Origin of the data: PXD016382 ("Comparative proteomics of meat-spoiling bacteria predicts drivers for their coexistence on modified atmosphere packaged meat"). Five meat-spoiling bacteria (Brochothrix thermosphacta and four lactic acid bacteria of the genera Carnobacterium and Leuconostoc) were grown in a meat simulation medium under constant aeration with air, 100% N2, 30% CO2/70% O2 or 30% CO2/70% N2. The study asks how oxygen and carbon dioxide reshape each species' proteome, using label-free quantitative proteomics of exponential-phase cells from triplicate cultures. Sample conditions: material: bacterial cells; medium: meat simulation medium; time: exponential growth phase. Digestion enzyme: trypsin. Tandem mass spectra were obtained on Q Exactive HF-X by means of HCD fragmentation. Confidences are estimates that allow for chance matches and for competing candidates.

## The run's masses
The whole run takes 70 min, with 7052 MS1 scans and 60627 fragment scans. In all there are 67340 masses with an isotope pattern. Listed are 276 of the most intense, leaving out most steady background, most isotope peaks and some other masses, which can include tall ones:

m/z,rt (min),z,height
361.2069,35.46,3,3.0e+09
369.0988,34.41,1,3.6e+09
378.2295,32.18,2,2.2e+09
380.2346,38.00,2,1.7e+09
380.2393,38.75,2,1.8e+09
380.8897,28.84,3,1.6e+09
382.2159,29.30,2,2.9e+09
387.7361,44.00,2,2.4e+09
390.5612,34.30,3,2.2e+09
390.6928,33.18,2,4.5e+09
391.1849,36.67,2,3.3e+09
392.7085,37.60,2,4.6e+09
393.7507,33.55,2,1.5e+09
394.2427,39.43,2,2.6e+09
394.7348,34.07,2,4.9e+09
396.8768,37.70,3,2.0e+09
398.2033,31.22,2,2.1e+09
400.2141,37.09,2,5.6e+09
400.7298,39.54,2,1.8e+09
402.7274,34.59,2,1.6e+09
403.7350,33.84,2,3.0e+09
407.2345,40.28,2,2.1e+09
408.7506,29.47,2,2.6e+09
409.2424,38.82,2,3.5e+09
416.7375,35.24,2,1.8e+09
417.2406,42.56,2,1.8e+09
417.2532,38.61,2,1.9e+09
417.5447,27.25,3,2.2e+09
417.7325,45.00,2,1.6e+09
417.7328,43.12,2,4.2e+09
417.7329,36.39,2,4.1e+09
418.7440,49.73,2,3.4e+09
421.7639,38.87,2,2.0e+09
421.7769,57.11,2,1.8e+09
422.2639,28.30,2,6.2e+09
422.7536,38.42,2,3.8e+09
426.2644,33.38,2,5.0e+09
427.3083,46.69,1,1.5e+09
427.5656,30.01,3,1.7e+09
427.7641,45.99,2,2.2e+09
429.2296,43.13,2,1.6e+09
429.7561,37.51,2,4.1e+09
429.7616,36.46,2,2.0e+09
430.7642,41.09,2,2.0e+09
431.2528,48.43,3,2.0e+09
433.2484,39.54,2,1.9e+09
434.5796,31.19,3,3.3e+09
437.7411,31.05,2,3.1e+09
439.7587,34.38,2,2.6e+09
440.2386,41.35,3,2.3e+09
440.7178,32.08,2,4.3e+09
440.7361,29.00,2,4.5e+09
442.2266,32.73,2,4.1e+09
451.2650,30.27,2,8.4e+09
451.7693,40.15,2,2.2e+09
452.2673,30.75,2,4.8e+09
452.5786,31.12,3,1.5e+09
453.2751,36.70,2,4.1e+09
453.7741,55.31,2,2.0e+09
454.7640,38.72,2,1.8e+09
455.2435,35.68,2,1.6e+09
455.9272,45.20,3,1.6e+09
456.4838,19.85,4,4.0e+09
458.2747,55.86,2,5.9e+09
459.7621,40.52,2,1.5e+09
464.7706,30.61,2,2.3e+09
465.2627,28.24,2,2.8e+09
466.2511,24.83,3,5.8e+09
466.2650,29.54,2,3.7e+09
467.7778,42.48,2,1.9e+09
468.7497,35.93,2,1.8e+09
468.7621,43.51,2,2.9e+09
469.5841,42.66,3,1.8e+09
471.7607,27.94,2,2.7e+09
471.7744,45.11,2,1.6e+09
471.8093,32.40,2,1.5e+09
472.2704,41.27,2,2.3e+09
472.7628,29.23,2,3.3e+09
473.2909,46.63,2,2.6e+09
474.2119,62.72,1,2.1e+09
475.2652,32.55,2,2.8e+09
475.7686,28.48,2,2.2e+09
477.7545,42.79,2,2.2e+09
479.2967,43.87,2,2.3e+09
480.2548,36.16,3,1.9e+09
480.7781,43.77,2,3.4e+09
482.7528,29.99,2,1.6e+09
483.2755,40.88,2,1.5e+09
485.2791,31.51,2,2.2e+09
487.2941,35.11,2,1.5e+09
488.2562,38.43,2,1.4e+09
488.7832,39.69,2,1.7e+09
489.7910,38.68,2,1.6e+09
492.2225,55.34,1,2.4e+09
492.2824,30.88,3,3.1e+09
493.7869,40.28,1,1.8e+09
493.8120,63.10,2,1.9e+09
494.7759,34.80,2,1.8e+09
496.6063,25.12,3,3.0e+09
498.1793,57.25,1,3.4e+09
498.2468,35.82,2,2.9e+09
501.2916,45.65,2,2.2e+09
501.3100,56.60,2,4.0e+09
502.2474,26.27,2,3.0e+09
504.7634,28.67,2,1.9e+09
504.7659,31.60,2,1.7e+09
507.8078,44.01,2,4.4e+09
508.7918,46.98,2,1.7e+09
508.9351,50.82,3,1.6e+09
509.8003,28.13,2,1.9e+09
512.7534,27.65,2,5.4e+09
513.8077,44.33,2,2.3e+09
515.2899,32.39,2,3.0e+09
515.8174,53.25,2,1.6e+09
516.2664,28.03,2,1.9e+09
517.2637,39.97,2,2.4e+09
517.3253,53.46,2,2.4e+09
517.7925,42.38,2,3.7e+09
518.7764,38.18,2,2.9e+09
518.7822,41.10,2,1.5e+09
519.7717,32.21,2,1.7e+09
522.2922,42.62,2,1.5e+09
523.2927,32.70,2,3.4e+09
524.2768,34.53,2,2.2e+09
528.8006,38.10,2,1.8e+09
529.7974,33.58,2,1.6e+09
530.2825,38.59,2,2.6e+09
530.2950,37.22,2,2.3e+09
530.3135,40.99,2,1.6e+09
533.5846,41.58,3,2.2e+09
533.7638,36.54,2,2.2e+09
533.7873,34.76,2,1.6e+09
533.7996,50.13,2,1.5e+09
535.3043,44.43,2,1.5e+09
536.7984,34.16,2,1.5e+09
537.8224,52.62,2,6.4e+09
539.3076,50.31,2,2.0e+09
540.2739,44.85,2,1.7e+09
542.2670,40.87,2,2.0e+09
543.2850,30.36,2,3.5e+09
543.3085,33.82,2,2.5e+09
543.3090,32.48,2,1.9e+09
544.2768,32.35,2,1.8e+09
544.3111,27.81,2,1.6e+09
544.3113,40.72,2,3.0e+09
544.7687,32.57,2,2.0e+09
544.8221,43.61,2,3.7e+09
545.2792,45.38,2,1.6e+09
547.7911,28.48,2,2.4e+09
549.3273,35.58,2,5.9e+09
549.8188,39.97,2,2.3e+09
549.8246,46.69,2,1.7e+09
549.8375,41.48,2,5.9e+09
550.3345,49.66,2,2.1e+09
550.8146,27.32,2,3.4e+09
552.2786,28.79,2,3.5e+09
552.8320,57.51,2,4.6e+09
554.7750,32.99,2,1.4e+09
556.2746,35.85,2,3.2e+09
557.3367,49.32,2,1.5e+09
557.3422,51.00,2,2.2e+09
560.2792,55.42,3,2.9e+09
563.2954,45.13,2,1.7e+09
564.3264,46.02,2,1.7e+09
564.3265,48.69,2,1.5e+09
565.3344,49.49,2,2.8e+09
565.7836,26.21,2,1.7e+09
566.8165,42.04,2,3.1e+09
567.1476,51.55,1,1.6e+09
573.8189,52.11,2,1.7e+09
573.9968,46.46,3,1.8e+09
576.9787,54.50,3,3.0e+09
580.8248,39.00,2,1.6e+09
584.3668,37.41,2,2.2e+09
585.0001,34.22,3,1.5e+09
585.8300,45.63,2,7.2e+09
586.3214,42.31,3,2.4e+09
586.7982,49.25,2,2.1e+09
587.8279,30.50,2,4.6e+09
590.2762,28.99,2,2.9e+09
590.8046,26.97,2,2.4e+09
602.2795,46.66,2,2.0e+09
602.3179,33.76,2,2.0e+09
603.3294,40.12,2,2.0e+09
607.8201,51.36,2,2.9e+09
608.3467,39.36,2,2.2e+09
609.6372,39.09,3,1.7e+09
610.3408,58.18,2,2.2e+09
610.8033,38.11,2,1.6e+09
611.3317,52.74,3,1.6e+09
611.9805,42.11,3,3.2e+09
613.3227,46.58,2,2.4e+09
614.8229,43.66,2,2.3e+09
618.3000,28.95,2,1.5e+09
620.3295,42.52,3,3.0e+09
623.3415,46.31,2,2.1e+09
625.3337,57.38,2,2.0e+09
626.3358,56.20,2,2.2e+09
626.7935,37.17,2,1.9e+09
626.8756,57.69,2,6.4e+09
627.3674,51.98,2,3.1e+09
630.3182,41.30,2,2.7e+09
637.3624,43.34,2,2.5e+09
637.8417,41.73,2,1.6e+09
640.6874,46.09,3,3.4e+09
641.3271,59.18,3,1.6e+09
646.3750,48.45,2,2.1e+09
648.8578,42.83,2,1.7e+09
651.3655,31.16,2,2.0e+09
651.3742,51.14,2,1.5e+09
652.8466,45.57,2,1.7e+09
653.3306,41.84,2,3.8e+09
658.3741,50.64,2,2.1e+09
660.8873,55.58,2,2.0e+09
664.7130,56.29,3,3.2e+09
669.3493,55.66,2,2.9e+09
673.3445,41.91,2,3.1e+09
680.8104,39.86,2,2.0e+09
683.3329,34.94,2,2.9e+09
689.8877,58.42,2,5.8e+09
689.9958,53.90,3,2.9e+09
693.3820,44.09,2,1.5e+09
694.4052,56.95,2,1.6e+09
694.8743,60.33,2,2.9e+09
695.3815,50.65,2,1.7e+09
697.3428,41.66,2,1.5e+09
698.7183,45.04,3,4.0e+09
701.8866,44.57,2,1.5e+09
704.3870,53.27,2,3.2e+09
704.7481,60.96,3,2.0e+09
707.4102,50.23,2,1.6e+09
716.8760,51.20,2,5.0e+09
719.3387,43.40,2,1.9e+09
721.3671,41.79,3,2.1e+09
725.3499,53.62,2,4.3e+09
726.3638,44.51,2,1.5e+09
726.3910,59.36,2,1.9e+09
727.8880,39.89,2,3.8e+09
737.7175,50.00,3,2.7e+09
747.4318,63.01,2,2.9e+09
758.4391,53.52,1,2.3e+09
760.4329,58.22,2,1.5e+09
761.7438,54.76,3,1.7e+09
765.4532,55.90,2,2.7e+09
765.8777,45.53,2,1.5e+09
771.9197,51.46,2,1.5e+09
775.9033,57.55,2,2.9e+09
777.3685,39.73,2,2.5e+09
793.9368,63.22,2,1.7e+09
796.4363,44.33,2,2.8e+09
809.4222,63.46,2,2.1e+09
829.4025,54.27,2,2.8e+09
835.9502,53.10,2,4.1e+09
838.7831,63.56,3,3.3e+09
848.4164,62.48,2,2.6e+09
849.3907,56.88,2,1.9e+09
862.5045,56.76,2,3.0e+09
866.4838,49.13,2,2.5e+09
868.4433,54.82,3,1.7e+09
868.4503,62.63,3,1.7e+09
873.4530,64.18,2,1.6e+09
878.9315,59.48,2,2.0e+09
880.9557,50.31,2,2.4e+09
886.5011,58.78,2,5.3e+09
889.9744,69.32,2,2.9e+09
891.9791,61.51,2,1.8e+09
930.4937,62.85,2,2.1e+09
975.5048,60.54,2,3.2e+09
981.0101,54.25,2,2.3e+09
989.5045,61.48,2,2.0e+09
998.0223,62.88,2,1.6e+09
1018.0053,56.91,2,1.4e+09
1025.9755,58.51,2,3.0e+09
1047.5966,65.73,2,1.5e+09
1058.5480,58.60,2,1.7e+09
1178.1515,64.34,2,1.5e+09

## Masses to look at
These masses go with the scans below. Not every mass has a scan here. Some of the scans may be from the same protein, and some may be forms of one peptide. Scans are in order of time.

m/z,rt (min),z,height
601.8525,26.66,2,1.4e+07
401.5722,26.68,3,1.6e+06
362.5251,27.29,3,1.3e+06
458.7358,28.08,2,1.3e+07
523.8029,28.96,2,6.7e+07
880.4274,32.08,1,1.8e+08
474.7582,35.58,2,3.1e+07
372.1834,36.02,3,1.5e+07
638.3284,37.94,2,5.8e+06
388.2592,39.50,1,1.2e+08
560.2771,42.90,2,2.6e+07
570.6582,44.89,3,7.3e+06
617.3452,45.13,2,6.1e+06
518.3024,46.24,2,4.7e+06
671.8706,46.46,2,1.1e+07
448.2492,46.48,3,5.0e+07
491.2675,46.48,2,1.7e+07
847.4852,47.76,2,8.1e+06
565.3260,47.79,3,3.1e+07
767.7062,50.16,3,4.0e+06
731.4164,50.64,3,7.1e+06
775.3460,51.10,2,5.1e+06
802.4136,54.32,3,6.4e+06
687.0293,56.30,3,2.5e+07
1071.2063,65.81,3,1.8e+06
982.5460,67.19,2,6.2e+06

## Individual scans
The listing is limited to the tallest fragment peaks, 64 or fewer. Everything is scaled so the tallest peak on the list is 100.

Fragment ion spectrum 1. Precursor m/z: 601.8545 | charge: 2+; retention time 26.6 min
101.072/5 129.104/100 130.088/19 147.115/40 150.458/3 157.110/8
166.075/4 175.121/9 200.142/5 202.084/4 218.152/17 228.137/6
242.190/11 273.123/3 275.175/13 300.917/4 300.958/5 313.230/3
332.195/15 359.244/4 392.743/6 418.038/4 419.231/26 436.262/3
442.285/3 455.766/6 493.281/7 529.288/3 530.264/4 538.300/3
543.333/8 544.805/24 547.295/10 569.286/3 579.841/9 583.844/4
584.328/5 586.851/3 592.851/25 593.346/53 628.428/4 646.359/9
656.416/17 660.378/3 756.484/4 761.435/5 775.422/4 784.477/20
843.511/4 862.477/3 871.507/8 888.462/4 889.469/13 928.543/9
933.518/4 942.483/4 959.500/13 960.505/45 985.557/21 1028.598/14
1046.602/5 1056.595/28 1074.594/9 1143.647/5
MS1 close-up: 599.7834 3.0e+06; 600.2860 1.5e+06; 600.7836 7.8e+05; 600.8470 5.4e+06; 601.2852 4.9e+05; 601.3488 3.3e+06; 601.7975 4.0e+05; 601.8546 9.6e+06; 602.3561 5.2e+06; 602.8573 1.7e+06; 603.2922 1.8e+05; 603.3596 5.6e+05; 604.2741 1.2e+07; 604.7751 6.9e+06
Peptide call: RLATTIQSGGAK - 0.99
Peak annotations:
m/z 101.07: Q immonium
m/z 129.10: y1-H2O
m/z 130.09: y1-NH3
m/z 147.12: y1
m/z 200.14: y2-H2O
m/z 202.08: int SGG
m/z 218.15: y2
m/z 273.12: int QSG
m/z 275.18: y3
m/z 332.20: y4
m/z 392.74: b7++
m/z 419.23: y5
m/z 436.26: b8++
m/z 442.29: b4
m/z 455.77: b9-H2O++
m/z 493.28: b10++
m/z 529.29: y6-H2O
m/z 530.26: y6-NH3
m/z 543.33: b5
m/z 547.30: y6
m/z 592.85: precursor-H2O++
m/z 593.35: precursor-NH3++
m/z 628.43: a6
m/z 656.42: b6
m/z 660.38: y7
m/z 756.48: a7
m/z 761.44: y8
m/z 784.48: b7
m/z 843.51: a8
m/z 862.48: y9
m/z 871.51: b8
m/z 928.54: b9
m/z 933.52: y10
m/z 985.56: b10
m/z 1028.60: y11-H2O
m/z 1046.60: y11
m/z 1056.60: b11
Probably mixed in: LKANQTGEALR, charge 2, m/z 600.85; its peaks: y1 175.12, b2 242.19, b3 313.23, y3 359.24, y6 646.36, y8 888.46, y9 959.50

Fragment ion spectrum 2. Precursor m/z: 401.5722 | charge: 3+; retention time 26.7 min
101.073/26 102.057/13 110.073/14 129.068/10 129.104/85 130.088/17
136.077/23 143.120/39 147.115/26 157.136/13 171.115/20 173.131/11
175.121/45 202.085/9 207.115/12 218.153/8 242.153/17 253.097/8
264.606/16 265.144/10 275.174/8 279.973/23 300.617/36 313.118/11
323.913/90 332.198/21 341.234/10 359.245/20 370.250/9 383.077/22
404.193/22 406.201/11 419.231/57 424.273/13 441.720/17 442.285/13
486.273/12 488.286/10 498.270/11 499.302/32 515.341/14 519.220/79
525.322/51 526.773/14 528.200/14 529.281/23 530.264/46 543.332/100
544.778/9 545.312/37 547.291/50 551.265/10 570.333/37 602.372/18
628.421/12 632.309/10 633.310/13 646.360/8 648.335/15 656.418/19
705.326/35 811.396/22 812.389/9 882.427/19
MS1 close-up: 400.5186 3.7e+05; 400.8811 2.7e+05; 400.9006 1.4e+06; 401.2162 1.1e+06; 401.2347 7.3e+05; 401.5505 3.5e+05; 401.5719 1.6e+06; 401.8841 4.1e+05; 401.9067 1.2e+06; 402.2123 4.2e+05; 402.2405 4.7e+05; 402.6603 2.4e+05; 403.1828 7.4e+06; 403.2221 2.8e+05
Same neutral mass as scan 1, in a different charge state and at about the same time. The peaks in common include scan 1's b5, b6, y1, y2, y3, y4, y5 and y6.
Peptide call: RLATTIQSGGAK - 0.99
Peak annotations:
m/z 101.07: Q immonium
m/z 129.10: y1-H2O
m/z 130.09: y1-NH3
m/z 147.12: y1
m/z 202.09: int SGG
m/z 218.15: y2
m/z 265.14: y6-H2O++
m/z 275.17: y3
m/z 332.20: y4
m/z 341.23: b3
m/z 419.23: y5
m/z 424.27: b4-H2O
m/z 442.29: b4
m/z 525.32: b5-H2O
m/z 529.28: y6-H2O
m/z 530.26: y6-NH3
m/z 543.33: b5
m/z 547.29: y6
m/z 628.42: a6
m/z 656.42: b6

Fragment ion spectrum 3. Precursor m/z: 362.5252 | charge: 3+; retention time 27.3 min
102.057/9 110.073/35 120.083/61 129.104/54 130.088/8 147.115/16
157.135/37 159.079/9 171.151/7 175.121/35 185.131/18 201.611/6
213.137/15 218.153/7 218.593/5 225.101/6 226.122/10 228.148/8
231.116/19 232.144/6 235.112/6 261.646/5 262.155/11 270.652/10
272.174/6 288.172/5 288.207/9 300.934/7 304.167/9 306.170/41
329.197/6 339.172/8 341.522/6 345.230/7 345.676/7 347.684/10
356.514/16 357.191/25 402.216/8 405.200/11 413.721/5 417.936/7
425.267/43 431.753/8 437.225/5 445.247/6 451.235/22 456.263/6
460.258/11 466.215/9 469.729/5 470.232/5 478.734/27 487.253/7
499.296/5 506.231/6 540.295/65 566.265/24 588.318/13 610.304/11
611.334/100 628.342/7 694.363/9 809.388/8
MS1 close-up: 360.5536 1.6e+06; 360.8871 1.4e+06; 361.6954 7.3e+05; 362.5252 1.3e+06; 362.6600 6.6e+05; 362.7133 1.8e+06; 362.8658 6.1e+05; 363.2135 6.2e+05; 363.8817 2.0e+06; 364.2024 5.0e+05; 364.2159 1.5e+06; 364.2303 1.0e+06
Peptide call: KFDKDFER isolated at M+1 - 0.99
Peak annotations:
m/z 102.06: E immonium
m/z 120.08: F immonium
m/z 175.12: y1
m/z 226.12: y3++
m/z 304.17: y2
m/z 339.17: y5-NH3++
m/z 347.68: y5++
m/z 356.51: precursor-NH3+++
m/z 405.20: y6++
m/z 451.24: y3
m/z 469.73: y7-H2O++
m/z 470.23: y7-H2O++ 13C
m/z 478.73: y7++
m/z 506.23: int FDKD
m/z 566.27: y4
m/z 694.36: y5
m/z 809.39: y6

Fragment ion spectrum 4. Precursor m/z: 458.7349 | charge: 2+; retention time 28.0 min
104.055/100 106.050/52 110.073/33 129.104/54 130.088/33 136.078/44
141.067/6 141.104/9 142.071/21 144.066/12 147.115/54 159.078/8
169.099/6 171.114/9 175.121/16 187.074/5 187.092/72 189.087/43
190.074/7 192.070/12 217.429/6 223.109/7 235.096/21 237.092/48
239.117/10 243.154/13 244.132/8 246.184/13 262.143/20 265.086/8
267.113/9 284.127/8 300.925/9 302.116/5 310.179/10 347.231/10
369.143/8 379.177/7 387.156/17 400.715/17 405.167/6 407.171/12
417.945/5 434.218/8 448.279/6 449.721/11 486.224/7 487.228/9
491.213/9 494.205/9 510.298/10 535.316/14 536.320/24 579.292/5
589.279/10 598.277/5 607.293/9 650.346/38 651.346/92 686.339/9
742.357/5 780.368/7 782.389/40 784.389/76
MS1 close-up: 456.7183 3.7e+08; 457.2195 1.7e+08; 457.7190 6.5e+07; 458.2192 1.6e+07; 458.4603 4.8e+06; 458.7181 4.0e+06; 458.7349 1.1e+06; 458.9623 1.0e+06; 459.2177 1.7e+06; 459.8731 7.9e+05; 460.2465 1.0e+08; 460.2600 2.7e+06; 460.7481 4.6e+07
Peptide call: [Gln->pyro-Glu]-QTGHSIYK - 0.98
Peak annotations:
m/z 110.07: H immonium
m/z 129.10: y1-H2O
m/z 130.09: y1-NH3
m/z 136.08: Y immonium
m/z 147.12: y1
m/z 310.18: y2
m/z 379.18: a4
m/z 407.17: b4
m/z 494.21: b5
m/z 510.30: y4
m/z 579.29: a6
m/z 589.28: b6-H2O
m/z 607.29: b6

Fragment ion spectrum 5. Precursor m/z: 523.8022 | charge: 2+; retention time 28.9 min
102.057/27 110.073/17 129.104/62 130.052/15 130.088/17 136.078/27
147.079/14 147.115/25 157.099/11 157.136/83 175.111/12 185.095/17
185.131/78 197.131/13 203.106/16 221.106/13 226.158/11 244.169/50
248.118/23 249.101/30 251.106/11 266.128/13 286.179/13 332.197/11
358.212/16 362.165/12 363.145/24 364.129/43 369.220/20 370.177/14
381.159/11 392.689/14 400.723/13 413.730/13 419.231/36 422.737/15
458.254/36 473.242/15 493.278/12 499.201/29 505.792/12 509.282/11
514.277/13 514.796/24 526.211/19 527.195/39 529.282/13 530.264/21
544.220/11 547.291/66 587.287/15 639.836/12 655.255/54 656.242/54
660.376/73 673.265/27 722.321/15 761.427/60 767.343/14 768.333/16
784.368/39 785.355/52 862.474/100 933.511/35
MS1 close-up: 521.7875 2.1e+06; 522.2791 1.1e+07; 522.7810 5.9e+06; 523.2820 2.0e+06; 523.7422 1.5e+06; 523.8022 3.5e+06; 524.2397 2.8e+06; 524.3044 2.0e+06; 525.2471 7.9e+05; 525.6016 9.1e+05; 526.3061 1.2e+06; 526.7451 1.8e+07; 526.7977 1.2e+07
Against scan 1, this peptide measures about 156.10 Da lighter. The peaks in common include scan 1's y1, y4, y5, y6, y7, y8, y9 and y10. Moved by the same mass: that scan's b4 to 286.18 (b3 here).
Peptide call: LATTIQSGGAK - 0.99
Peak annotations:
m/z 129.10: y1-H2O
m/z 130.09: y1-NH3
m/z 147.12: y1
m/z 157.14: a2
m/z 175.11: int TT-CO
m/z 185.10: int TT-H2O
m/z 185.13: b2
m/z 203.11: int TT
m/z 286.18: b3
m/z 332.20: y4
m/z 369.22: b4-H2O
m/z 419.23: y5
m/z 422.74: y9-H2O++
m/z 458.25: y10-H2O++
m/z 514.80: precursor-H2O++
m/z 529.28: y6-H2O
m/z 530.26: y6-NH3
m/z 547.29: y6
m/z 660.38: y7
m/z 761.43: y8
m/z 862.47: y9
m/z 933.51: y10

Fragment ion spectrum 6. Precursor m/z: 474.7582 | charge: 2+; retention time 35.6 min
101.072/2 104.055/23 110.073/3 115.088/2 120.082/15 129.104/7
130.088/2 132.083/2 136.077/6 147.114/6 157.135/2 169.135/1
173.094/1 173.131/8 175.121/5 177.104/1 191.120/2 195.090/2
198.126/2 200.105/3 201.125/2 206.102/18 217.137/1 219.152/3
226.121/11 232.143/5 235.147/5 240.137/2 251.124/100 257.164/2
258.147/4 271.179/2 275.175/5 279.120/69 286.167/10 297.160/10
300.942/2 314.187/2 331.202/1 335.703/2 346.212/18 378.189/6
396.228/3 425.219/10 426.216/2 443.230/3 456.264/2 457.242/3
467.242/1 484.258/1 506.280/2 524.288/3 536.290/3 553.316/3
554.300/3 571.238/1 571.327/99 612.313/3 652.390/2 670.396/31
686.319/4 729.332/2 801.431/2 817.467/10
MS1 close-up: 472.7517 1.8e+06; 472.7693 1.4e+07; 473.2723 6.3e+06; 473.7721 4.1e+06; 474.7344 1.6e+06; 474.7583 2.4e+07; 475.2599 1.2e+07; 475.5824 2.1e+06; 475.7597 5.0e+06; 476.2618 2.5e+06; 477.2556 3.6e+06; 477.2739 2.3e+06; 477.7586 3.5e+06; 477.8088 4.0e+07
Peptide call: MFVPQAQK - 0.99
Peak annotations:
m/z 101.07: Q immonium
m/z 104.06: M immonium
m/z 120.08: F immonium
m/z 129.10: y1-H2O
m/z 130.09: y1-NH3
m/z 147.11: y1
m/z 198.13: int PQ-CO
m/z 200.11: int QA
m/z 226.12: int PQ
m/z 251.12: a2
m/z 257.16: y2-H2O
m/z 258.15: y2-NH3
m/z 275.18: y2
m/z 279.12: b2
m/z 286.17: y5++
m/z 297.16: int PQA
m/z 335.70: y6++
m/z 346.21: y3
m/z 378.19: b3
m/z 396.23: int VPQA
m/z 425.22: int PQAQ
m/z 456.26: y4-H2O
m/z 457.24: y4-NH3
m/z 554.30: y5-NH3
m/z 571.33: y5
m/z 670.40: y6
m/z 817.47: y7

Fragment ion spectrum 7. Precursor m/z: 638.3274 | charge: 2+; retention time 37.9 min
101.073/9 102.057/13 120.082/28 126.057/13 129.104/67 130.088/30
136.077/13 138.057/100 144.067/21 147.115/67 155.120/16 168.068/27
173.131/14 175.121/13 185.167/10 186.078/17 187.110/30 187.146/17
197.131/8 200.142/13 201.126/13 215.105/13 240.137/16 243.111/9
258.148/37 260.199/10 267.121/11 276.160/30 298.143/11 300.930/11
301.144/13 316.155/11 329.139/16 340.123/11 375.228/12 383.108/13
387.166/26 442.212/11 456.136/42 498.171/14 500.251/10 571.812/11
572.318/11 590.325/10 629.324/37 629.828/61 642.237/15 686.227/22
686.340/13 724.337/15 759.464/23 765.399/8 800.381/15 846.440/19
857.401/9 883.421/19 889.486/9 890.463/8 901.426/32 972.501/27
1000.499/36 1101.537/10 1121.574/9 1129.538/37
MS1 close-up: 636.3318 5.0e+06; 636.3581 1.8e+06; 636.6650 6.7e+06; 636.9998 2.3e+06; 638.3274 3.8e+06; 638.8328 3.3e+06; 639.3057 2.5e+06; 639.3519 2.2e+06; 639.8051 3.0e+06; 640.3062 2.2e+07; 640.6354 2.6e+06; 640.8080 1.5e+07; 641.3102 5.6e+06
Peptide call: RDDIWGGTVEK - 0.99
Peak annotations:
m/z 102.06: E immonium
m/z 129.10: y1-H2O
m/z 130.09: y1-NH3
m/z 147.12: y1
m/z 258.15: y2-H2O
m/z 276.16: y2
m/z 375.23: y3
m/z 387.17: b3
m/z 442.21: b8-H2O++
m/z 500.25: b4
m/z 590.33: y6
m/z 629.32: precursor-H2O++
m/z 686.34: b5
m/z 800.38: b7
m/z 883.42: b8-H2O
m/z 889.49: y8
m/z 901.43: b8
m/z 972.50: a9
m/z 1000.50: b9
m/z 1101.54: y10-H2O
m/z 1129.54: b10

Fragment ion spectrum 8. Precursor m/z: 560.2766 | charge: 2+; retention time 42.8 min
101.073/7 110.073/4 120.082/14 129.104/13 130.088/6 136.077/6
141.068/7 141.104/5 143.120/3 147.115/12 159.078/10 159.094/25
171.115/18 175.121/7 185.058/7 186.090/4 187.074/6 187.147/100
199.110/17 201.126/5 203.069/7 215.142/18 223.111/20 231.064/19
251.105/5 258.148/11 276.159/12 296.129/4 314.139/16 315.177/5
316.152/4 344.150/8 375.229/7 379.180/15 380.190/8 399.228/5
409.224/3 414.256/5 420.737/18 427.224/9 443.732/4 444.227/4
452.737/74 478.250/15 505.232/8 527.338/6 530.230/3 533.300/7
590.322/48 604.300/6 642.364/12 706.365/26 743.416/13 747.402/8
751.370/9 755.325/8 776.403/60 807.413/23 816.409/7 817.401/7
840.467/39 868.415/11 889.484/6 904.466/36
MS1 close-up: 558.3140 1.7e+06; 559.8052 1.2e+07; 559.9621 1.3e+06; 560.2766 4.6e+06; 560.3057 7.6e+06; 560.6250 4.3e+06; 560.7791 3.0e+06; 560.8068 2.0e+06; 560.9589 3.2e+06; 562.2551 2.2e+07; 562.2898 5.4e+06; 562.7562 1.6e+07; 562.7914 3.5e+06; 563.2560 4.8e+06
Against scan 7, the neutral mass is about 156.10 Da lighter. The peaks in common include scan 7's y1, y2, y3, y6 and y8. Moved by the same mass: that scan's b3 to 231.06 (b2 here), b4 to 344.15 (b3 here), b5 to 530.23 (b4 here).
Peptide call: DDIWGGTVEK - 0.99
Peak annotations:
m/z 129.10: y1-H2O
m/z 130.09: y1-NH3
m/z 147.12: y1
m/z 159.09: W immonium
m/z 203.07: a2
m/z 231.06: b2
m/z 258.15: y2-H2O
m/z 276.16: y2
m/z 316.15: a3
m/z 344.15: b3
m/z 375.23: y3
m/z 380.19: y7-NH3++
m/z 530.23: b4
m/z 533.30: y5
m/z 590.32: y6
m/z 776.40: y7
m/z 889.48: y8
Probably mixed in: TIPTDLVGM[Oxidation]R, charge 2, m/z 559.81; its peaks: y1 175.12, b2 215.14, y3 379.18, y4 478.25, y6 706.37, y7 807.41, y8 904.47

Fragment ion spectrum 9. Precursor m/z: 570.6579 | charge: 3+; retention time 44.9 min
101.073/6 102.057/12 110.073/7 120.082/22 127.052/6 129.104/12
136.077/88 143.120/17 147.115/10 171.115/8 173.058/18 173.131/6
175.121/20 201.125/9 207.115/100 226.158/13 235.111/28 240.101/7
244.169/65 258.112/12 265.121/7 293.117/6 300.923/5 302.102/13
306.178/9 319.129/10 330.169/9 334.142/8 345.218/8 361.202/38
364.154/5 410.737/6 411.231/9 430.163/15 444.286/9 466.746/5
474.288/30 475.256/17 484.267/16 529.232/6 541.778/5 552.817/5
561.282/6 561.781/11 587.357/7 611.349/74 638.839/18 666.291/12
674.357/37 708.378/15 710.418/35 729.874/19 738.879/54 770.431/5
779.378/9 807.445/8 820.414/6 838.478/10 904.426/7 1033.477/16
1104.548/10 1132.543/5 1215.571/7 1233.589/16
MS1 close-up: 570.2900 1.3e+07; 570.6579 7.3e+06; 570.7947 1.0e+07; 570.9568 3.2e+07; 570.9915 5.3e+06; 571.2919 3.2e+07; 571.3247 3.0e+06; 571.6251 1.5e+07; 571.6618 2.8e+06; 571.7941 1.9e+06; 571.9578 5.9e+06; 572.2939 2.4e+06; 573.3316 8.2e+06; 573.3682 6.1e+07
Peptide call: AVTLGNHVIM[Oxidation]APTTLR - 0.60
Peak annotations:
m/z 110.07: H immonium
m/z 143.12: a2
m/z 171.12: b2
m/z 175.12: y1
m/z 244.17: a3
m/z 587.36: y5
m/z 770.43: y14++

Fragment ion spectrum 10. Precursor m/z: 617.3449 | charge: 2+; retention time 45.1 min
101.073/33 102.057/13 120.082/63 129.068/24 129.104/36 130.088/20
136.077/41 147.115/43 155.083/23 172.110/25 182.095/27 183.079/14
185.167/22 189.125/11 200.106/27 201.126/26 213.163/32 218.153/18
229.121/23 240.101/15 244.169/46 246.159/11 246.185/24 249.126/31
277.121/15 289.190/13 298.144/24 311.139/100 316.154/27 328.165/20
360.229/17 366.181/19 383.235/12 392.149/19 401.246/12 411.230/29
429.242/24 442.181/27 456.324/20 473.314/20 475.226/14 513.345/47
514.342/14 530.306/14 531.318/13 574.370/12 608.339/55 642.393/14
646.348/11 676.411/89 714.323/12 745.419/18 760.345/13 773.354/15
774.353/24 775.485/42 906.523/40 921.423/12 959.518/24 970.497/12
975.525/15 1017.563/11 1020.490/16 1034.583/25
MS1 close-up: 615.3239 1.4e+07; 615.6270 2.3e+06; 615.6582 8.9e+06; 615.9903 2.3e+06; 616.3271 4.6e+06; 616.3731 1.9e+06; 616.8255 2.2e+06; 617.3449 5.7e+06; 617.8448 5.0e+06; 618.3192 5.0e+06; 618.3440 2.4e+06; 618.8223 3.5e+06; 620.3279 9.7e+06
Peptide call: QAQMVYGPLVK - 0.99
Peak annotations:
m/z 101.07: a1
m/z 129.10: y1-H2O
m/z 130.09: y1-NH3
m/z 136.08: Y immonium
m/z 147.12: y1
m/z 155.08: int GP
m/z 172.11: a2
m/z 182.10: b2-H2O
m/z 183.08: b2-NH3
m/z 185.17: int LV-CO
m/z 200.11: b2
m/z 213.16: int LV
m/z 246.19: y2
m/z 311.14: b3-NH3
m/z 328.17: b3
m/z 442.18: b4-NH3
m/z 456.32: y4
m/z 513.35: y5
m/z 608.34: precursor-H2O++
m/z 676.41: y6
m/z 775.49: y7
m/z 906.52: y8
m/z 970.50: b9-H2O
m/z 1017.56: y9-NH3
m/z 1034.58: y9
Probably mixed in: FEDVVDGVEVK, charge 2, m/z 618.32; its peaks: b2 277.12, b3 392.15, y5 531.32, y6 646.35, y7 745.42, y9 959.52

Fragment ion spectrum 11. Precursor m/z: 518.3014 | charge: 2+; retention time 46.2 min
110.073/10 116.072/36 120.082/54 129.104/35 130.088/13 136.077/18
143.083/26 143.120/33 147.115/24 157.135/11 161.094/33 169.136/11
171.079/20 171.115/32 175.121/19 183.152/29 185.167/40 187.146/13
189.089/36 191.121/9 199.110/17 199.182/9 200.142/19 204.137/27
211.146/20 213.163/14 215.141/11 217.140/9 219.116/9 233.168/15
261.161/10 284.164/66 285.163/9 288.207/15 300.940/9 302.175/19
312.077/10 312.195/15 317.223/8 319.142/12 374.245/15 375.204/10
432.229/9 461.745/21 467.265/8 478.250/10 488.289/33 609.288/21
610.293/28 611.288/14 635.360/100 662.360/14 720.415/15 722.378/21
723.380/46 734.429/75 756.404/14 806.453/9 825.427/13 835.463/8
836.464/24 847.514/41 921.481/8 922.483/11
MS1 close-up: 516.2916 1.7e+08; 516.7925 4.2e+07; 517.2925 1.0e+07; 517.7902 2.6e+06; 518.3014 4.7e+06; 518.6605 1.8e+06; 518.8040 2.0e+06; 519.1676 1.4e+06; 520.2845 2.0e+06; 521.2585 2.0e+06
Peptide call: STLVFNGIGK - 0.99
Peak annotations:
m/z 120.08: F immonium
m/z 129.10: y1-H2O
m/z 130.09: y1-NH3
m/z 143.12: int GI-CO
m/z 147.12: y1
m/z 161.09: a2
m/z 171.08: b2-H2O
m/z 171.12: int GI
m/z 185.17: int LV-CO
m/z 187.15: int TL-CO
m/z 189.09: b2
m/z 204.14: y2
m/z 213.16: int LV
m/z 215.14: int TL
m/z 284.16: b3-H2O
m/z 302.18: b3
m/z 317.22: y3
m/z 319.14: int FNG
m/z 374.25: y4
m/z 432.23: int FNGI
m/z 488.29: y5
m/z 635.36: y6
m/z 662.36: b6
m/z 734.43: y7
m/z 847.51: y8
Probably mixed in: TPIIMMTAR, charge 2, m/z 517.29; its peaks: y1 175.12, b2 199.11, b3 312.20, y4 478.25, y5 609.29, y6 722.38, y7 835.46

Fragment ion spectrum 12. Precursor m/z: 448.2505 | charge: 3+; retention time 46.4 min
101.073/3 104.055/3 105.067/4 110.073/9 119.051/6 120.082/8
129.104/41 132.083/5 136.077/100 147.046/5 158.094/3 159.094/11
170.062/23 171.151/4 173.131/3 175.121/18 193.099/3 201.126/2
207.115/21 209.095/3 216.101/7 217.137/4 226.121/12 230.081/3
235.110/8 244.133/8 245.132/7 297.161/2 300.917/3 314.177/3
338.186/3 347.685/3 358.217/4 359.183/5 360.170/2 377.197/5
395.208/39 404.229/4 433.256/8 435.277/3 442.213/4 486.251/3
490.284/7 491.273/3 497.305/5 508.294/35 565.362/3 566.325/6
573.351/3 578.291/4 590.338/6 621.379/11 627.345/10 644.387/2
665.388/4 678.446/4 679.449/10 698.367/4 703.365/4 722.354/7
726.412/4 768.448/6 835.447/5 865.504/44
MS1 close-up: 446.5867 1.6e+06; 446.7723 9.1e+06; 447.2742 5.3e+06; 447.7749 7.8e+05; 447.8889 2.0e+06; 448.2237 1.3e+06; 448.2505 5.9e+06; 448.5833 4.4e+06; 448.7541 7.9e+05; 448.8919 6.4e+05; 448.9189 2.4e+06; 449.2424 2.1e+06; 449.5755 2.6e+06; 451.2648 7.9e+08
Peptide call: YADKPFLLGYR - 0.99
Peak annotations:
m/z 120.08: F immonium
m/z 136.08: Y immonium
m/z 158.09: y1-NH3
m/z 175.12: y1
m/z 207.12: a2
m/z 217.14: int PF-CO
m/z 235.11: b2
m/z 244.13: int DK
m/z 245.13: int PF
m/z 338.19: y2
m/z 358.22: int PFL
m/z 377.20: y3-H2O
m/z 395.21: y3
m/z 433.26: y7++
m/z 490.28: y4-H2O
m/z 491.27: y4-NH3
m/z 497.31: y8++
m/z 508.29: y4
m/z 590.34: y10++
m/z 621.38: y5
m/z 722.35: b6
m/z 768.45: y6
m/z 835.45: b7
m/z 865.50: y7

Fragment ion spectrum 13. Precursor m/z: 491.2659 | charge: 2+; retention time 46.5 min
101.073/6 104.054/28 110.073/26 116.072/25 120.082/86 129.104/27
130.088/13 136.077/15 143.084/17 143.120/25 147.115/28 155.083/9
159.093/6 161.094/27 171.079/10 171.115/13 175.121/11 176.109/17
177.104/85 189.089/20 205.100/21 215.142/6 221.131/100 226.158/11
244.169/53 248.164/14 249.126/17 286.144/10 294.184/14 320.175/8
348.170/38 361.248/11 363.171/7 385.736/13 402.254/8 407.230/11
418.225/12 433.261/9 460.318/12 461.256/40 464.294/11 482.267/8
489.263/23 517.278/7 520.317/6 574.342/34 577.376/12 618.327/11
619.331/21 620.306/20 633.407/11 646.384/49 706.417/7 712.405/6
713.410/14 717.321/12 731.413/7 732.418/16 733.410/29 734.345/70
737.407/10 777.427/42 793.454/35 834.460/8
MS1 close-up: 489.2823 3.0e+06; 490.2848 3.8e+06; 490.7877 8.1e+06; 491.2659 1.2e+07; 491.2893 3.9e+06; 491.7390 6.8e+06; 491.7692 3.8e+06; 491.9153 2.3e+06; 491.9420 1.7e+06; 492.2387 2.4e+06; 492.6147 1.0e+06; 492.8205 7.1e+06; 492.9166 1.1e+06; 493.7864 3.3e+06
Peptide call: GFMGEVLTK - 0.99
Peak annotations:
m/z 104.05: M immonium
m/z 120.08: F immonium
m/z 129.10: y1-H2O
m/z 130.09: y1-NH3
m/z 147.12: y1
m/z 177.10: a2
m/z 205.10: b2
m/z 248.16: y2
m/z 286.14: int GEV
m/z 361.25: y3
m/z 460.32: y4
m/z 646.38: y6
m/z 777.43: y7
Probably mixed in: TFNMAGWR, charge 2, m/z 491.74; its peaks: y1 175.12, b2 249.13, b3 363.17, y3 418.23, y4 489.26, y5 620.31, y6 734.35

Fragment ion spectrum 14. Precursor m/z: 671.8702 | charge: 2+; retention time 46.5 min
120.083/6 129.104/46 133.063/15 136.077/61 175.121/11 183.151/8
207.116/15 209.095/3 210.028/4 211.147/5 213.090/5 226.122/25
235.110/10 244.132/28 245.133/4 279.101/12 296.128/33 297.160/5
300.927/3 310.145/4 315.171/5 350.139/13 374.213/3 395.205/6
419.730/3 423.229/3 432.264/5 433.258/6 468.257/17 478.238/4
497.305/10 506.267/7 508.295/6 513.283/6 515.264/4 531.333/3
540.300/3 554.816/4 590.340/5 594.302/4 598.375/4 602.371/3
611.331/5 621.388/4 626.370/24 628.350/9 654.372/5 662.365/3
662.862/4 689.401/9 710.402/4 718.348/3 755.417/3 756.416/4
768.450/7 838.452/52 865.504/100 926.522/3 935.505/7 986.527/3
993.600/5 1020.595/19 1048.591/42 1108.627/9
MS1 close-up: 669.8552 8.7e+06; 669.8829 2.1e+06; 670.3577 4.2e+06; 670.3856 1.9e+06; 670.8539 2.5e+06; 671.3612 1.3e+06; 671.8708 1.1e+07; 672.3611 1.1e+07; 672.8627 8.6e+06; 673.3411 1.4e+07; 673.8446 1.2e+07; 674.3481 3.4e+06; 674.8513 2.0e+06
The same neutral mass as scan 12, in a different charge state and at about the same time. The peaks in common include that scan's y1, y3, y4, y6, y7, y7++, y8++ and y10++.
Peptide call: YADKPFLLGYR - 0.99
Peak annotations:
m/z 120.08: F immonium
m/z 136.08: Y immonium
m/z 175.12: y1
m/z 207.12: a2
m/z 235.11: b2
m/z 315.17: int ADK
m/z 350.14: b3
m/z 395.21: y3
m/z 433.26: y7++
m/z 478.24: b4
m/z 497.31: y8++
m/z 508.30: y4
m/z 554.82: y9++
m/z 590.34: y10++
m/z 662.86: precursor-H2O++
m/z 768.45: y6
m/z 865.50: y7
m/z 993.60: y8
m/z 1108.63: y9

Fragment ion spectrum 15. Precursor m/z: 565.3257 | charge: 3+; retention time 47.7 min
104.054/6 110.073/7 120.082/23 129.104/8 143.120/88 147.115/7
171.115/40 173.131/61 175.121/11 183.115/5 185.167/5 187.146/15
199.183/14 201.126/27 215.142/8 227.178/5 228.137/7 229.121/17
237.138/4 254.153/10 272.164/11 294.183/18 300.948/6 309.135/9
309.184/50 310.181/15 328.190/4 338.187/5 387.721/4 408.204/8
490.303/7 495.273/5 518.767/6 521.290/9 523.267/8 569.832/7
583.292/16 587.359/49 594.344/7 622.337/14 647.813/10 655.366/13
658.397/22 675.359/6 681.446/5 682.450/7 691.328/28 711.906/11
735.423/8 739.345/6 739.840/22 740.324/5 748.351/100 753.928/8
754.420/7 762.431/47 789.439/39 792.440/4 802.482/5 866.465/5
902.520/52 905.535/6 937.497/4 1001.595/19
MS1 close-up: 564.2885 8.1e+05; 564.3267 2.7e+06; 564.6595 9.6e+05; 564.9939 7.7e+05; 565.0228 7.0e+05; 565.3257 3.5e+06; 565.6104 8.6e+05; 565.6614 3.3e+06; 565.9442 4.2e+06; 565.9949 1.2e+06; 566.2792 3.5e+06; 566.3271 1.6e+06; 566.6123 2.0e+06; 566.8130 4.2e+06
Peptide call: AVTLGNHVIMAPTTLR - 0.99
Peak annotations:
m/z 104.05: M immonium
m/z 110.07: H immonium
m/z 143.12: a2
m/z 171.12: b2
m/z 173.13: int VT-CO
m/z 175.12: y1
m/z 183.12: int VT-H2O
m/z 187.15: int TL-CO
m/z 201.13: int VT
m/z 215.14: int TL
m/z 237.14: int HV
m/z 254.15: b3-H2O
m/z 272.16: b3
m/z 294.18: y5++
m/z 309.14: int GNH
m/z 338.19: b7-H2O++
m/z 387.72: b8-H2O++
m/z 408.20: int GNHV
m/z 490.30: y4
m/z 569.83: y10++
m/z 587.36: y5
m/z 655.37: y12++
m/z 658.40: y6
m/z 711.91: y13++
m/z 762.43: y14++
m/z 789.44: y7
m/z 792.44: b8
m/z 902.52: y8
m/z 905.54: b9
m/z 1001.60: y9

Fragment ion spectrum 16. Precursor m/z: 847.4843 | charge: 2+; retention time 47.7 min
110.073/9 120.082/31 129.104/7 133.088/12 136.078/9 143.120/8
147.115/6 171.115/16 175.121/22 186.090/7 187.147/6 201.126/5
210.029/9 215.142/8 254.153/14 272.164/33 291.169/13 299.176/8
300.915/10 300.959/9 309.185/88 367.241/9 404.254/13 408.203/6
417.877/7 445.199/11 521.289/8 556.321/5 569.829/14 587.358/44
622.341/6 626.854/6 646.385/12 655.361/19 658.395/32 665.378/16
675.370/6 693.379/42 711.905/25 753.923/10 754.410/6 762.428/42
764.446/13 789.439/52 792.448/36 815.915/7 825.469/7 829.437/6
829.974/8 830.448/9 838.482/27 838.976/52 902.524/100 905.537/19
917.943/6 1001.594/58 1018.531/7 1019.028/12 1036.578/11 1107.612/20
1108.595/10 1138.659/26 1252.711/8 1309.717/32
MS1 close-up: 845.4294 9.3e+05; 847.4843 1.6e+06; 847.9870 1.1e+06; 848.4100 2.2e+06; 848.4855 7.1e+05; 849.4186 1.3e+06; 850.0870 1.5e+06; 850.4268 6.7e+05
The same neutral mass as scan 15, at another charge and at about the same time. Recurring here: that scan's y6, y7, y8, y9, y10++, y12++, y13++ and y14++.
Peptide call: AVTLGNHVIMAPTTLR - 0.99
Peak annotations:
m/z 110.07: H immonium
m/z 143.12: a2
m/z 171.12: b2
m/z 175.12: y1
m/z 187.15: int TL-CO
m/z 201.13: int VT
m/z 215.14: int TL
m/z 254.15: b3-H2O
m/z 272.16: b3
m/z 367.24: b4-H2O
m/z 408.20: int GNHV
m/z 556.32: b6
m/z 569.83: y10++
m/z 587.36: y5
m/z 626.85: y11++
m/z 655.36: y12++
m/z 658.40: y6
m/z 665.38: a7
m/z 675.37: b7-H2O
m/z 693.38: b7
m/z 711.91: y13++
m/z 753.92: y14-NH3++
m/z 762.43: y14++
m/z 764.45: a8
m/z 789.44: y7
m/z 792.45: b8
m/z 838.48: precursor-H2O++
m/z 838.98: precursor-NH3++
m/z 902.52: y8
m/z 905.54: b9
m/z 1001.59: y9
m/z 1036.58: b10
m/z 1107.61: b11
m/z 1138.66: y10
m/z 1252.71: y11
m/z 1309.72: y12

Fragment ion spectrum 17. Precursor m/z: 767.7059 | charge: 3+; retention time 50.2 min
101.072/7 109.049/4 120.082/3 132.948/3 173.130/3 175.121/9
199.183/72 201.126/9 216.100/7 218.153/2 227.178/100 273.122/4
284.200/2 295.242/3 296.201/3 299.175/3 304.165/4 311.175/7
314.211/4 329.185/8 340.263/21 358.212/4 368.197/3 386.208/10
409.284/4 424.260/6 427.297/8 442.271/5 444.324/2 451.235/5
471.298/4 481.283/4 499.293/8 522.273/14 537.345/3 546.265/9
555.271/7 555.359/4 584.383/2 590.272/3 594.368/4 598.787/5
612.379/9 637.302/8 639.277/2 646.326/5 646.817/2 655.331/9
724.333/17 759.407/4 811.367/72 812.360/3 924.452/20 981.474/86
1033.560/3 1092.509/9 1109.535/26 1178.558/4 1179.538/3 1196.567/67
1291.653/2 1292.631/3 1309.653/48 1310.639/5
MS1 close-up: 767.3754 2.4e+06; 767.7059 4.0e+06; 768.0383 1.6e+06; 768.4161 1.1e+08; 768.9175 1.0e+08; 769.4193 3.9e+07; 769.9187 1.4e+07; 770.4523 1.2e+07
Peptide call: not identified

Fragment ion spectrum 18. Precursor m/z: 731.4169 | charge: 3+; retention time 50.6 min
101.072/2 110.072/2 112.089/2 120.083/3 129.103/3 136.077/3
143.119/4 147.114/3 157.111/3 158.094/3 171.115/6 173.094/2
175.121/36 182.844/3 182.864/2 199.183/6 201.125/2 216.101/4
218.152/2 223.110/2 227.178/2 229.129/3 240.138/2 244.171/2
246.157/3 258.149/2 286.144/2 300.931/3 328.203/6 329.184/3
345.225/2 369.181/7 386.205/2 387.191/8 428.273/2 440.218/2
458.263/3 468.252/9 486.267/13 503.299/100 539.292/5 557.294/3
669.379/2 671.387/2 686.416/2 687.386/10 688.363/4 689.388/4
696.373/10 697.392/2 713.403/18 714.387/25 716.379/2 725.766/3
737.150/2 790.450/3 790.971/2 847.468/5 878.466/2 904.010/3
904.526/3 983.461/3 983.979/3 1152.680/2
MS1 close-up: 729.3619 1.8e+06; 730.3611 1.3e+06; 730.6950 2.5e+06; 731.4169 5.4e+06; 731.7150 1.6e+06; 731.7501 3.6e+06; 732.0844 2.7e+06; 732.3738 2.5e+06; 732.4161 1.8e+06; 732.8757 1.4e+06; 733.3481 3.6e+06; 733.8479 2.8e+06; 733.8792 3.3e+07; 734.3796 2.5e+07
Peptide call: VASQLNGEGAISHANVIGLTIK - 0.90
Peak annotations:
m/z 101.07: Q immonium
m/z 110.07: H immonium
m/z 129.10: y1-H2O
m/z 143.12: a2
m/z 147.11: y1
m/z 171.12: b2
m/z 240.14: b3-H2O
m/z 258.15: b3
m/z 369.18: b4-NH3
m/z 386.21: b4
m/z 790.45: y16++
m/z 847.47: y17++
m/z 904.01: y18++
m/z 1152.68: y11

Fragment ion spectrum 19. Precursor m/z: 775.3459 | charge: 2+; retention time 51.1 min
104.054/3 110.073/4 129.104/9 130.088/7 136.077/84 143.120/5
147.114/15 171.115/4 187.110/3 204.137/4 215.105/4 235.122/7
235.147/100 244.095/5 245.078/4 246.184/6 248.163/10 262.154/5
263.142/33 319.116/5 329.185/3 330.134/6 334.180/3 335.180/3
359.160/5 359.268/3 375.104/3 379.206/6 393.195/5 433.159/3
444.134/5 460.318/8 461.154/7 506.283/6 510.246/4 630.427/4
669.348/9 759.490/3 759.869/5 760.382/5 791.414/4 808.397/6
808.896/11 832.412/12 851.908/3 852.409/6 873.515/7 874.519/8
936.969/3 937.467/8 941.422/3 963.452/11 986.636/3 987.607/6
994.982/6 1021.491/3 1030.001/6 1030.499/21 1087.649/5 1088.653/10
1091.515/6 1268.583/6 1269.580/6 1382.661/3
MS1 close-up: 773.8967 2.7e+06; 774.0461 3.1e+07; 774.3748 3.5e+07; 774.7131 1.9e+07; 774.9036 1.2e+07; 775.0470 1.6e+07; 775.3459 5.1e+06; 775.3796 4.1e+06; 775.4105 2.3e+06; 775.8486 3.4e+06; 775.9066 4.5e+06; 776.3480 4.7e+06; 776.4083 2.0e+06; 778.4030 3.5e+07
Peptide call: VDDEQMYYLMSR - 0.99
Peak annotations:
m/z 104.05: M immonium
m/z 136.08: Y immonium
m/z 187.11: a2
m/z 215.11: b2
m/z 262.15: y2
m/z 330.13: b3
m/z 393.20: y3
m/z 506.28: y4
m/z 669.35: y5
m/z 832.41: y6
m/z 963.45: y7
m/z 1091.52: y8

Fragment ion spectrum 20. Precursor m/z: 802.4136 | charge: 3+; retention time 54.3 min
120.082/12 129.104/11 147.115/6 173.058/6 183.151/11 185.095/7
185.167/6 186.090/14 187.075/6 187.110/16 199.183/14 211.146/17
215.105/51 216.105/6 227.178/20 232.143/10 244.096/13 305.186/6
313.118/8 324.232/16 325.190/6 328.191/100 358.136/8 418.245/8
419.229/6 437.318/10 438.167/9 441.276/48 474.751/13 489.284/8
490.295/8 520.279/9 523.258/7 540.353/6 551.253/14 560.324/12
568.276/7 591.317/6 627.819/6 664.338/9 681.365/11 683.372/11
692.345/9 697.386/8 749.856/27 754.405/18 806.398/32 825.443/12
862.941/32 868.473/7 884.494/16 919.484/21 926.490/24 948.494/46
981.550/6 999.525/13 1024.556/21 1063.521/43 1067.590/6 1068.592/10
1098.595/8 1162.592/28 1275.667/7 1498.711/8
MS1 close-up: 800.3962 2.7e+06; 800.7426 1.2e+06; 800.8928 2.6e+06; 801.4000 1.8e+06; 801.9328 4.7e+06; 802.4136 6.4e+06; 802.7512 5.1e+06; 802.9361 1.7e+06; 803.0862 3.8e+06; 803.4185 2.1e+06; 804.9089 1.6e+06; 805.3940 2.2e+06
Peptide call: GDANPLLLIDENDVTAGHAASVGR - 0.98
Peak annotations:
m/z 173.06: b2
m/z 232.14: y2
m/z 244.10: b3
m/z 324.23: int PLL
m/z 325.19: int NPL
m/z 358.14: b4
m/z 418.25: y4
m/z 437.32: int PLLL
m/z 438.17: b5-NH3
m/z 489.28: y5
m/z 551.25: b6-NH3
m/z 560.32: y6
m/z 568.28: b6
m/z 627.82: y13++
m/z 664.34: b7-NH3
m/z 681.37: b7
m/z 692.35: y14++
m/z 697.39: y7
m/z 749.86: y15++
m/z 754.41: y8
m/z 806.40: y16++
m/z 825.44: y9
m/z 862.94: y17++
m/z 919.48: y18++
m/z 926.49: y10
m/z 1024.56: y20++
m/z 1498.71: y15
Probably mixed in: DVLLVDPM[Oxidation]LATGGSAK, charge 2, m/z 801.93; its peaks: y1 147.12, b2 215.11, y3 305.19, b3 328.19, y5 419.23, b4 441.28, y6 520.28, y7 591.32, y10 948.49, y11 1063.52, y12 1162.59

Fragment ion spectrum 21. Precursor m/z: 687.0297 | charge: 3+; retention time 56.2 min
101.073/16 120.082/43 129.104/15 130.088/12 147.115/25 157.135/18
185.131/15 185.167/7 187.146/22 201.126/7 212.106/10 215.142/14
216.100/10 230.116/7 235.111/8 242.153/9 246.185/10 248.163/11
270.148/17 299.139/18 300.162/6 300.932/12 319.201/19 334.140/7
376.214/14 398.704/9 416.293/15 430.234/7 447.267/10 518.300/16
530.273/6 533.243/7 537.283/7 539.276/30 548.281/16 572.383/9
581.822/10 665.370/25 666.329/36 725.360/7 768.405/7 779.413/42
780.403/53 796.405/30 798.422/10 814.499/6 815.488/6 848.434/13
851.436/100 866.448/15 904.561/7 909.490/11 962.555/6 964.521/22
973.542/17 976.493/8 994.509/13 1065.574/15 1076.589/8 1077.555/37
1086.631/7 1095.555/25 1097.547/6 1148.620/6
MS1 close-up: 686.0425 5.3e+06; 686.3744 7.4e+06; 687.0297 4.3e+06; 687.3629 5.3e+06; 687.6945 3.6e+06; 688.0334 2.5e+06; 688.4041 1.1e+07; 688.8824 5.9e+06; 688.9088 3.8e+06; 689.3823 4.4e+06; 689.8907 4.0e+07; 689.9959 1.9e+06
Peptide call: ALTHNEISQTIADFAQATK - 0.99
Peak annotations:
m/z 101.07: Q immonium
m/z 120.08: F immonium
m/z 129.10: y1-H2O
m/z 130.09: y1-NH3
m/z 147.12: y1
m/z 157.14: a2
m/z 185.13: b2
m/z 187.15: int LT-CO
m/z 201.13: int IS
m/z 212.11: int QT-H2O
m/z 215.14: int LT
m/z 216.10: int SQ
m/z 230.12: int QT
m/z 248.16: y2
m/z 319.20: y3
m/z 430.23: y4-NH3
m/z 447.27: y4
m/z 518.30: y5
m/z 537.28: b5
m/z 539.28: b10-H2O++
m/z 548.28: b10++
m/z 665.37: y6
m/z 666.33: b6
m/z 779.41: b7
m/z 780.40: y7
m/z 848.43: b8-H2O
m/z 851.44: y8
m/z 866.45: b8
m/z 964.52: y9
m/z 976.49: b9-H2O
m/z 994.51: b9
m/z 1065.57: y10
m/z 1077.56: b10-H2O
m/z 1095.56: b10

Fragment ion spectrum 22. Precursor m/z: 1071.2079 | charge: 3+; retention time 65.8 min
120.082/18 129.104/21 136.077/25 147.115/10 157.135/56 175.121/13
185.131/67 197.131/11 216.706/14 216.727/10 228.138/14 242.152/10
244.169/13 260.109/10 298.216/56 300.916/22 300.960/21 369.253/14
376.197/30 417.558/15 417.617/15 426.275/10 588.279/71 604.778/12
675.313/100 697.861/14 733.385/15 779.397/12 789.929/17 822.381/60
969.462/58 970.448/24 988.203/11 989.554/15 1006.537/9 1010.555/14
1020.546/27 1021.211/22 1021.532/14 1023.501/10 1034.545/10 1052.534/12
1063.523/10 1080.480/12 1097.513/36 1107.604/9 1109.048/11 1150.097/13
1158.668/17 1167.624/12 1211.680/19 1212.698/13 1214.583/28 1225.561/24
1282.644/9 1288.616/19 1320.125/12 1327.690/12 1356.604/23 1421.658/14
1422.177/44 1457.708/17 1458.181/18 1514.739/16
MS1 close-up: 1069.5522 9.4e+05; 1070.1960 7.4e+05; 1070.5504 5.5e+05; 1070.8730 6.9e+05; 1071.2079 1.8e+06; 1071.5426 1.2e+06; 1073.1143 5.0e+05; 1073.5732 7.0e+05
Peptide call: AILAGFDGVELHGANLYLMQQFFSPDSNR isolated at M+1 - 0.80; AILAGFDGVELHGAN[Deamidated]LYLMQQFFSPDSNR - 0.15
The 1 Da shift has two readings: isotope or deamidation.
Peak annotations (top candidate):
m/z 120.08: F immonium
m/z 136.08: Y immonium
m/z 157.14: a2
m/z 175.12: y1
m/z 185.13: b2
m/z 228.14: int NL
m/z 242.15: int LAG
m/z 260.11: int MQ
m/z 298.22: b3
m/z 369.25: b4
m/z 376.20: y3
m/z 426.28: b5
m/z 588.28: y5
m/z 604.78: y10-NH3++
m/z 675.31: y6
m/z 733.39: b15++
m/z 789.93: b16++
m/z 822.38: y7
m/z 969.46: y8
m/z 1080.48: y9-NH3
m/z 1097.51: y9
m/z 1225.56: y10
m/z 1356.60: y11

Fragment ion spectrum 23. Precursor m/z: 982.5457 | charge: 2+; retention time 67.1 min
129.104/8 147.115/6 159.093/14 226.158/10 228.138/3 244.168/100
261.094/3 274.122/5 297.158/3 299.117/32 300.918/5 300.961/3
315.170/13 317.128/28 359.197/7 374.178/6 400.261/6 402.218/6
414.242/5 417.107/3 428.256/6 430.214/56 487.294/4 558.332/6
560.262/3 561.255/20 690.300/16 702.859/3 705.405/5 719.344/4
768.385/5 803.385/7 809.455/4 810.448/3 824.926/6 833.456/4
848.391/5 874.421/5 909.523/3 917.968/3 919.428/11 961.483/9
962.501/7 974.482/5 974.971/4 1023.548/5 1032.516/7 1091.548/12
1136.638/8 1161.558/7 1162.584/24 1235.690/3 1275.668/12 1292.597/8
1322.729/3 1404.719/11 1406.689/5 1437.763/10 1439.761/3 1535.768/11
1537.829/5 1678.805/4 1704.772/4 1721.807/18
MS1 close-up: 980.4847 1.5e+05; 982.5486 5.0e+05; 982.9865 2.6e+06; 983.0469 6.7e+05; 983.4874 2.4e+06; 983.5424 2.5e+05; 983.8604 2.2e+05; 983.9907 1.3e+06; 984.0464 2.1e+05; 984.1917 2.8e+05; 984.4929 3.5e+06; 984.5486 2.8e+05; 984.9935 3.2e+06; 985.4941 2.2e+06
Peptide call: ISNLVDSVLDVYETGVLK - 0.90
Peak annotations:
m/z 129.10: y1-H2O
m/z 147.12: y1
m/z 297.16: b3-H2O
m/z 315.17: b3
m/z 400.26: a4
m/z 428.26: b4
m/z 809.46: y7
m/z 810.45: b8-H2O
m/z 1023.55: y9
m/z 1136.64: y10
m/z 1235.69: y11
m/z 1322.73: y12
m/z 1437.76: y13

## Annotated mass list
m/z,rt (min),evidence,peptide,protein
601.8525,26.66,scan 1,RLATTIQSGGAK,NADH-dependent flavin oxidoreductase (A0AB35FWR2)
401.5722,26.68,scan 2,RLATTIQSGGAK,NADH-dependent flavin oxidoreductase (A0AB35FWR2)
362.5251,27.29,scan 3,KFDKDFER isolated at M+1,UPF0223 family protein (A0AB35FWT0)
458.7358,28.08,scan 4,[Gln->pyro-Glu]-QTGHSIYK,UPF0223 family protein (A0AB35FWT0)
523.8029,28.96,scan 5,LATTIQSGGAK,NADH-dependent flavin oxidoreductase (A0AB35FWR2)
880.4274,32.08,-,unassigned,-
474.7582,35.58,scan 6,MFVPQAQK,NUDIX domain-containing protein (A0ABS7V3A1)
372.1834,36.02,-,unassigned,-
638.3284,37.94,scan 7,RDDIWGGTVEK,NADH-dependent flavin oxidoreductase (A0AB35FWR2)
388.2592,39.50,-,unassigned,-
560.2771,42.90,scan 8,DDIWGGTVEK,NADH-dependent flavin oxidoreductase (A0AB35FWR2)
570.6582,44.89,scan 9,AVTLGNHVIM[Oxidation]APTTLR (uncertain),"NADH-dependent flavin oxidoreductase (A0AB35FWR2), if the peptide is right"
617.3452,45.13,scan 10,QAQMVYGPLVK,sufD
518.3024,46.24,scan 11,STLVFNGIGK,sufD
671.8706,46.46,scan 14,YADKPFLLGYR,NADH-dependent flavin oxidoreductase (A0AB35FWR2)
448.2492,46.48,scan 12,YADKPFLLGYR,NADH-dependent flavin oxidoreductase (A0AB35FWR2)
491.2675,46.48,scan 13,GFMGEVLTK,sufD
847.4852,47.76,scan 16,AVTLGNHVIMAPTTLR,NADH-dependent flavin oxidoreductase (A0AB35FWR2)
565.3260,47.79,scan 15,AVTLGNHVIMAPTTLR,NADH-dependent flavin oxidoreductase (A0AB35FWR2)
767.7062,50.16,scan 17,unassigned,-
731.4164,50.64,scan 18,VASQLNGEGAISHANVIGLTIK,sufD
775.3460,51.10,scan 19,VDDEQMYYLMSR,sufD
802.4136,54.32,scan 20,GDANPLLLIDENDVTAGHAASVGR,sufD
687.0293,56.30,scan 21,ALTHNEISQTIADFAQATK,NADH-dependent flavin oxidoreductase (A0AB35FWR2)
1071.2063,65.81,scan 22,AILAGFDGVELHGANLYLMQQFFSPDSNR isolated at M+1 (uncertain),NADH-dependent flavin oxidoreductase (A0AB35FWR2)
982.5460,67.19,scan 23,ISNLVDSVLDVYETGVLK,UPF0223 family protein (A0AB35FWT0)

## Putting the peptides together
- Scans 1, 2, 5, 7, 8, 12, 14, 15, 16, 21 and 22: 8 peptides of NADH-dependent flavin oxidoreductase (KII88_00610, A0AB35FWR2). These scans cover residues 17-32, 89-100, 140-158, 160-199 and 218-228 of its 412 residues. Scan 9 may belong here too.
- Scans 3, 4 and 23: 3 peptides of UPF0223 family protein (KII88_00825, A0AB35FWT0). These scans cover residues 21-38 and 60-75 of its 90 residues.
- Scans 10, 11, 13, 18, 19 and 20: 6 peptides of Fe-S cluster assembly protein SufD (sufD, A0AB35G177). These scans cover residues 76-86, 228-249, 280-289, 314-349 and 363-371 of its 394 residues.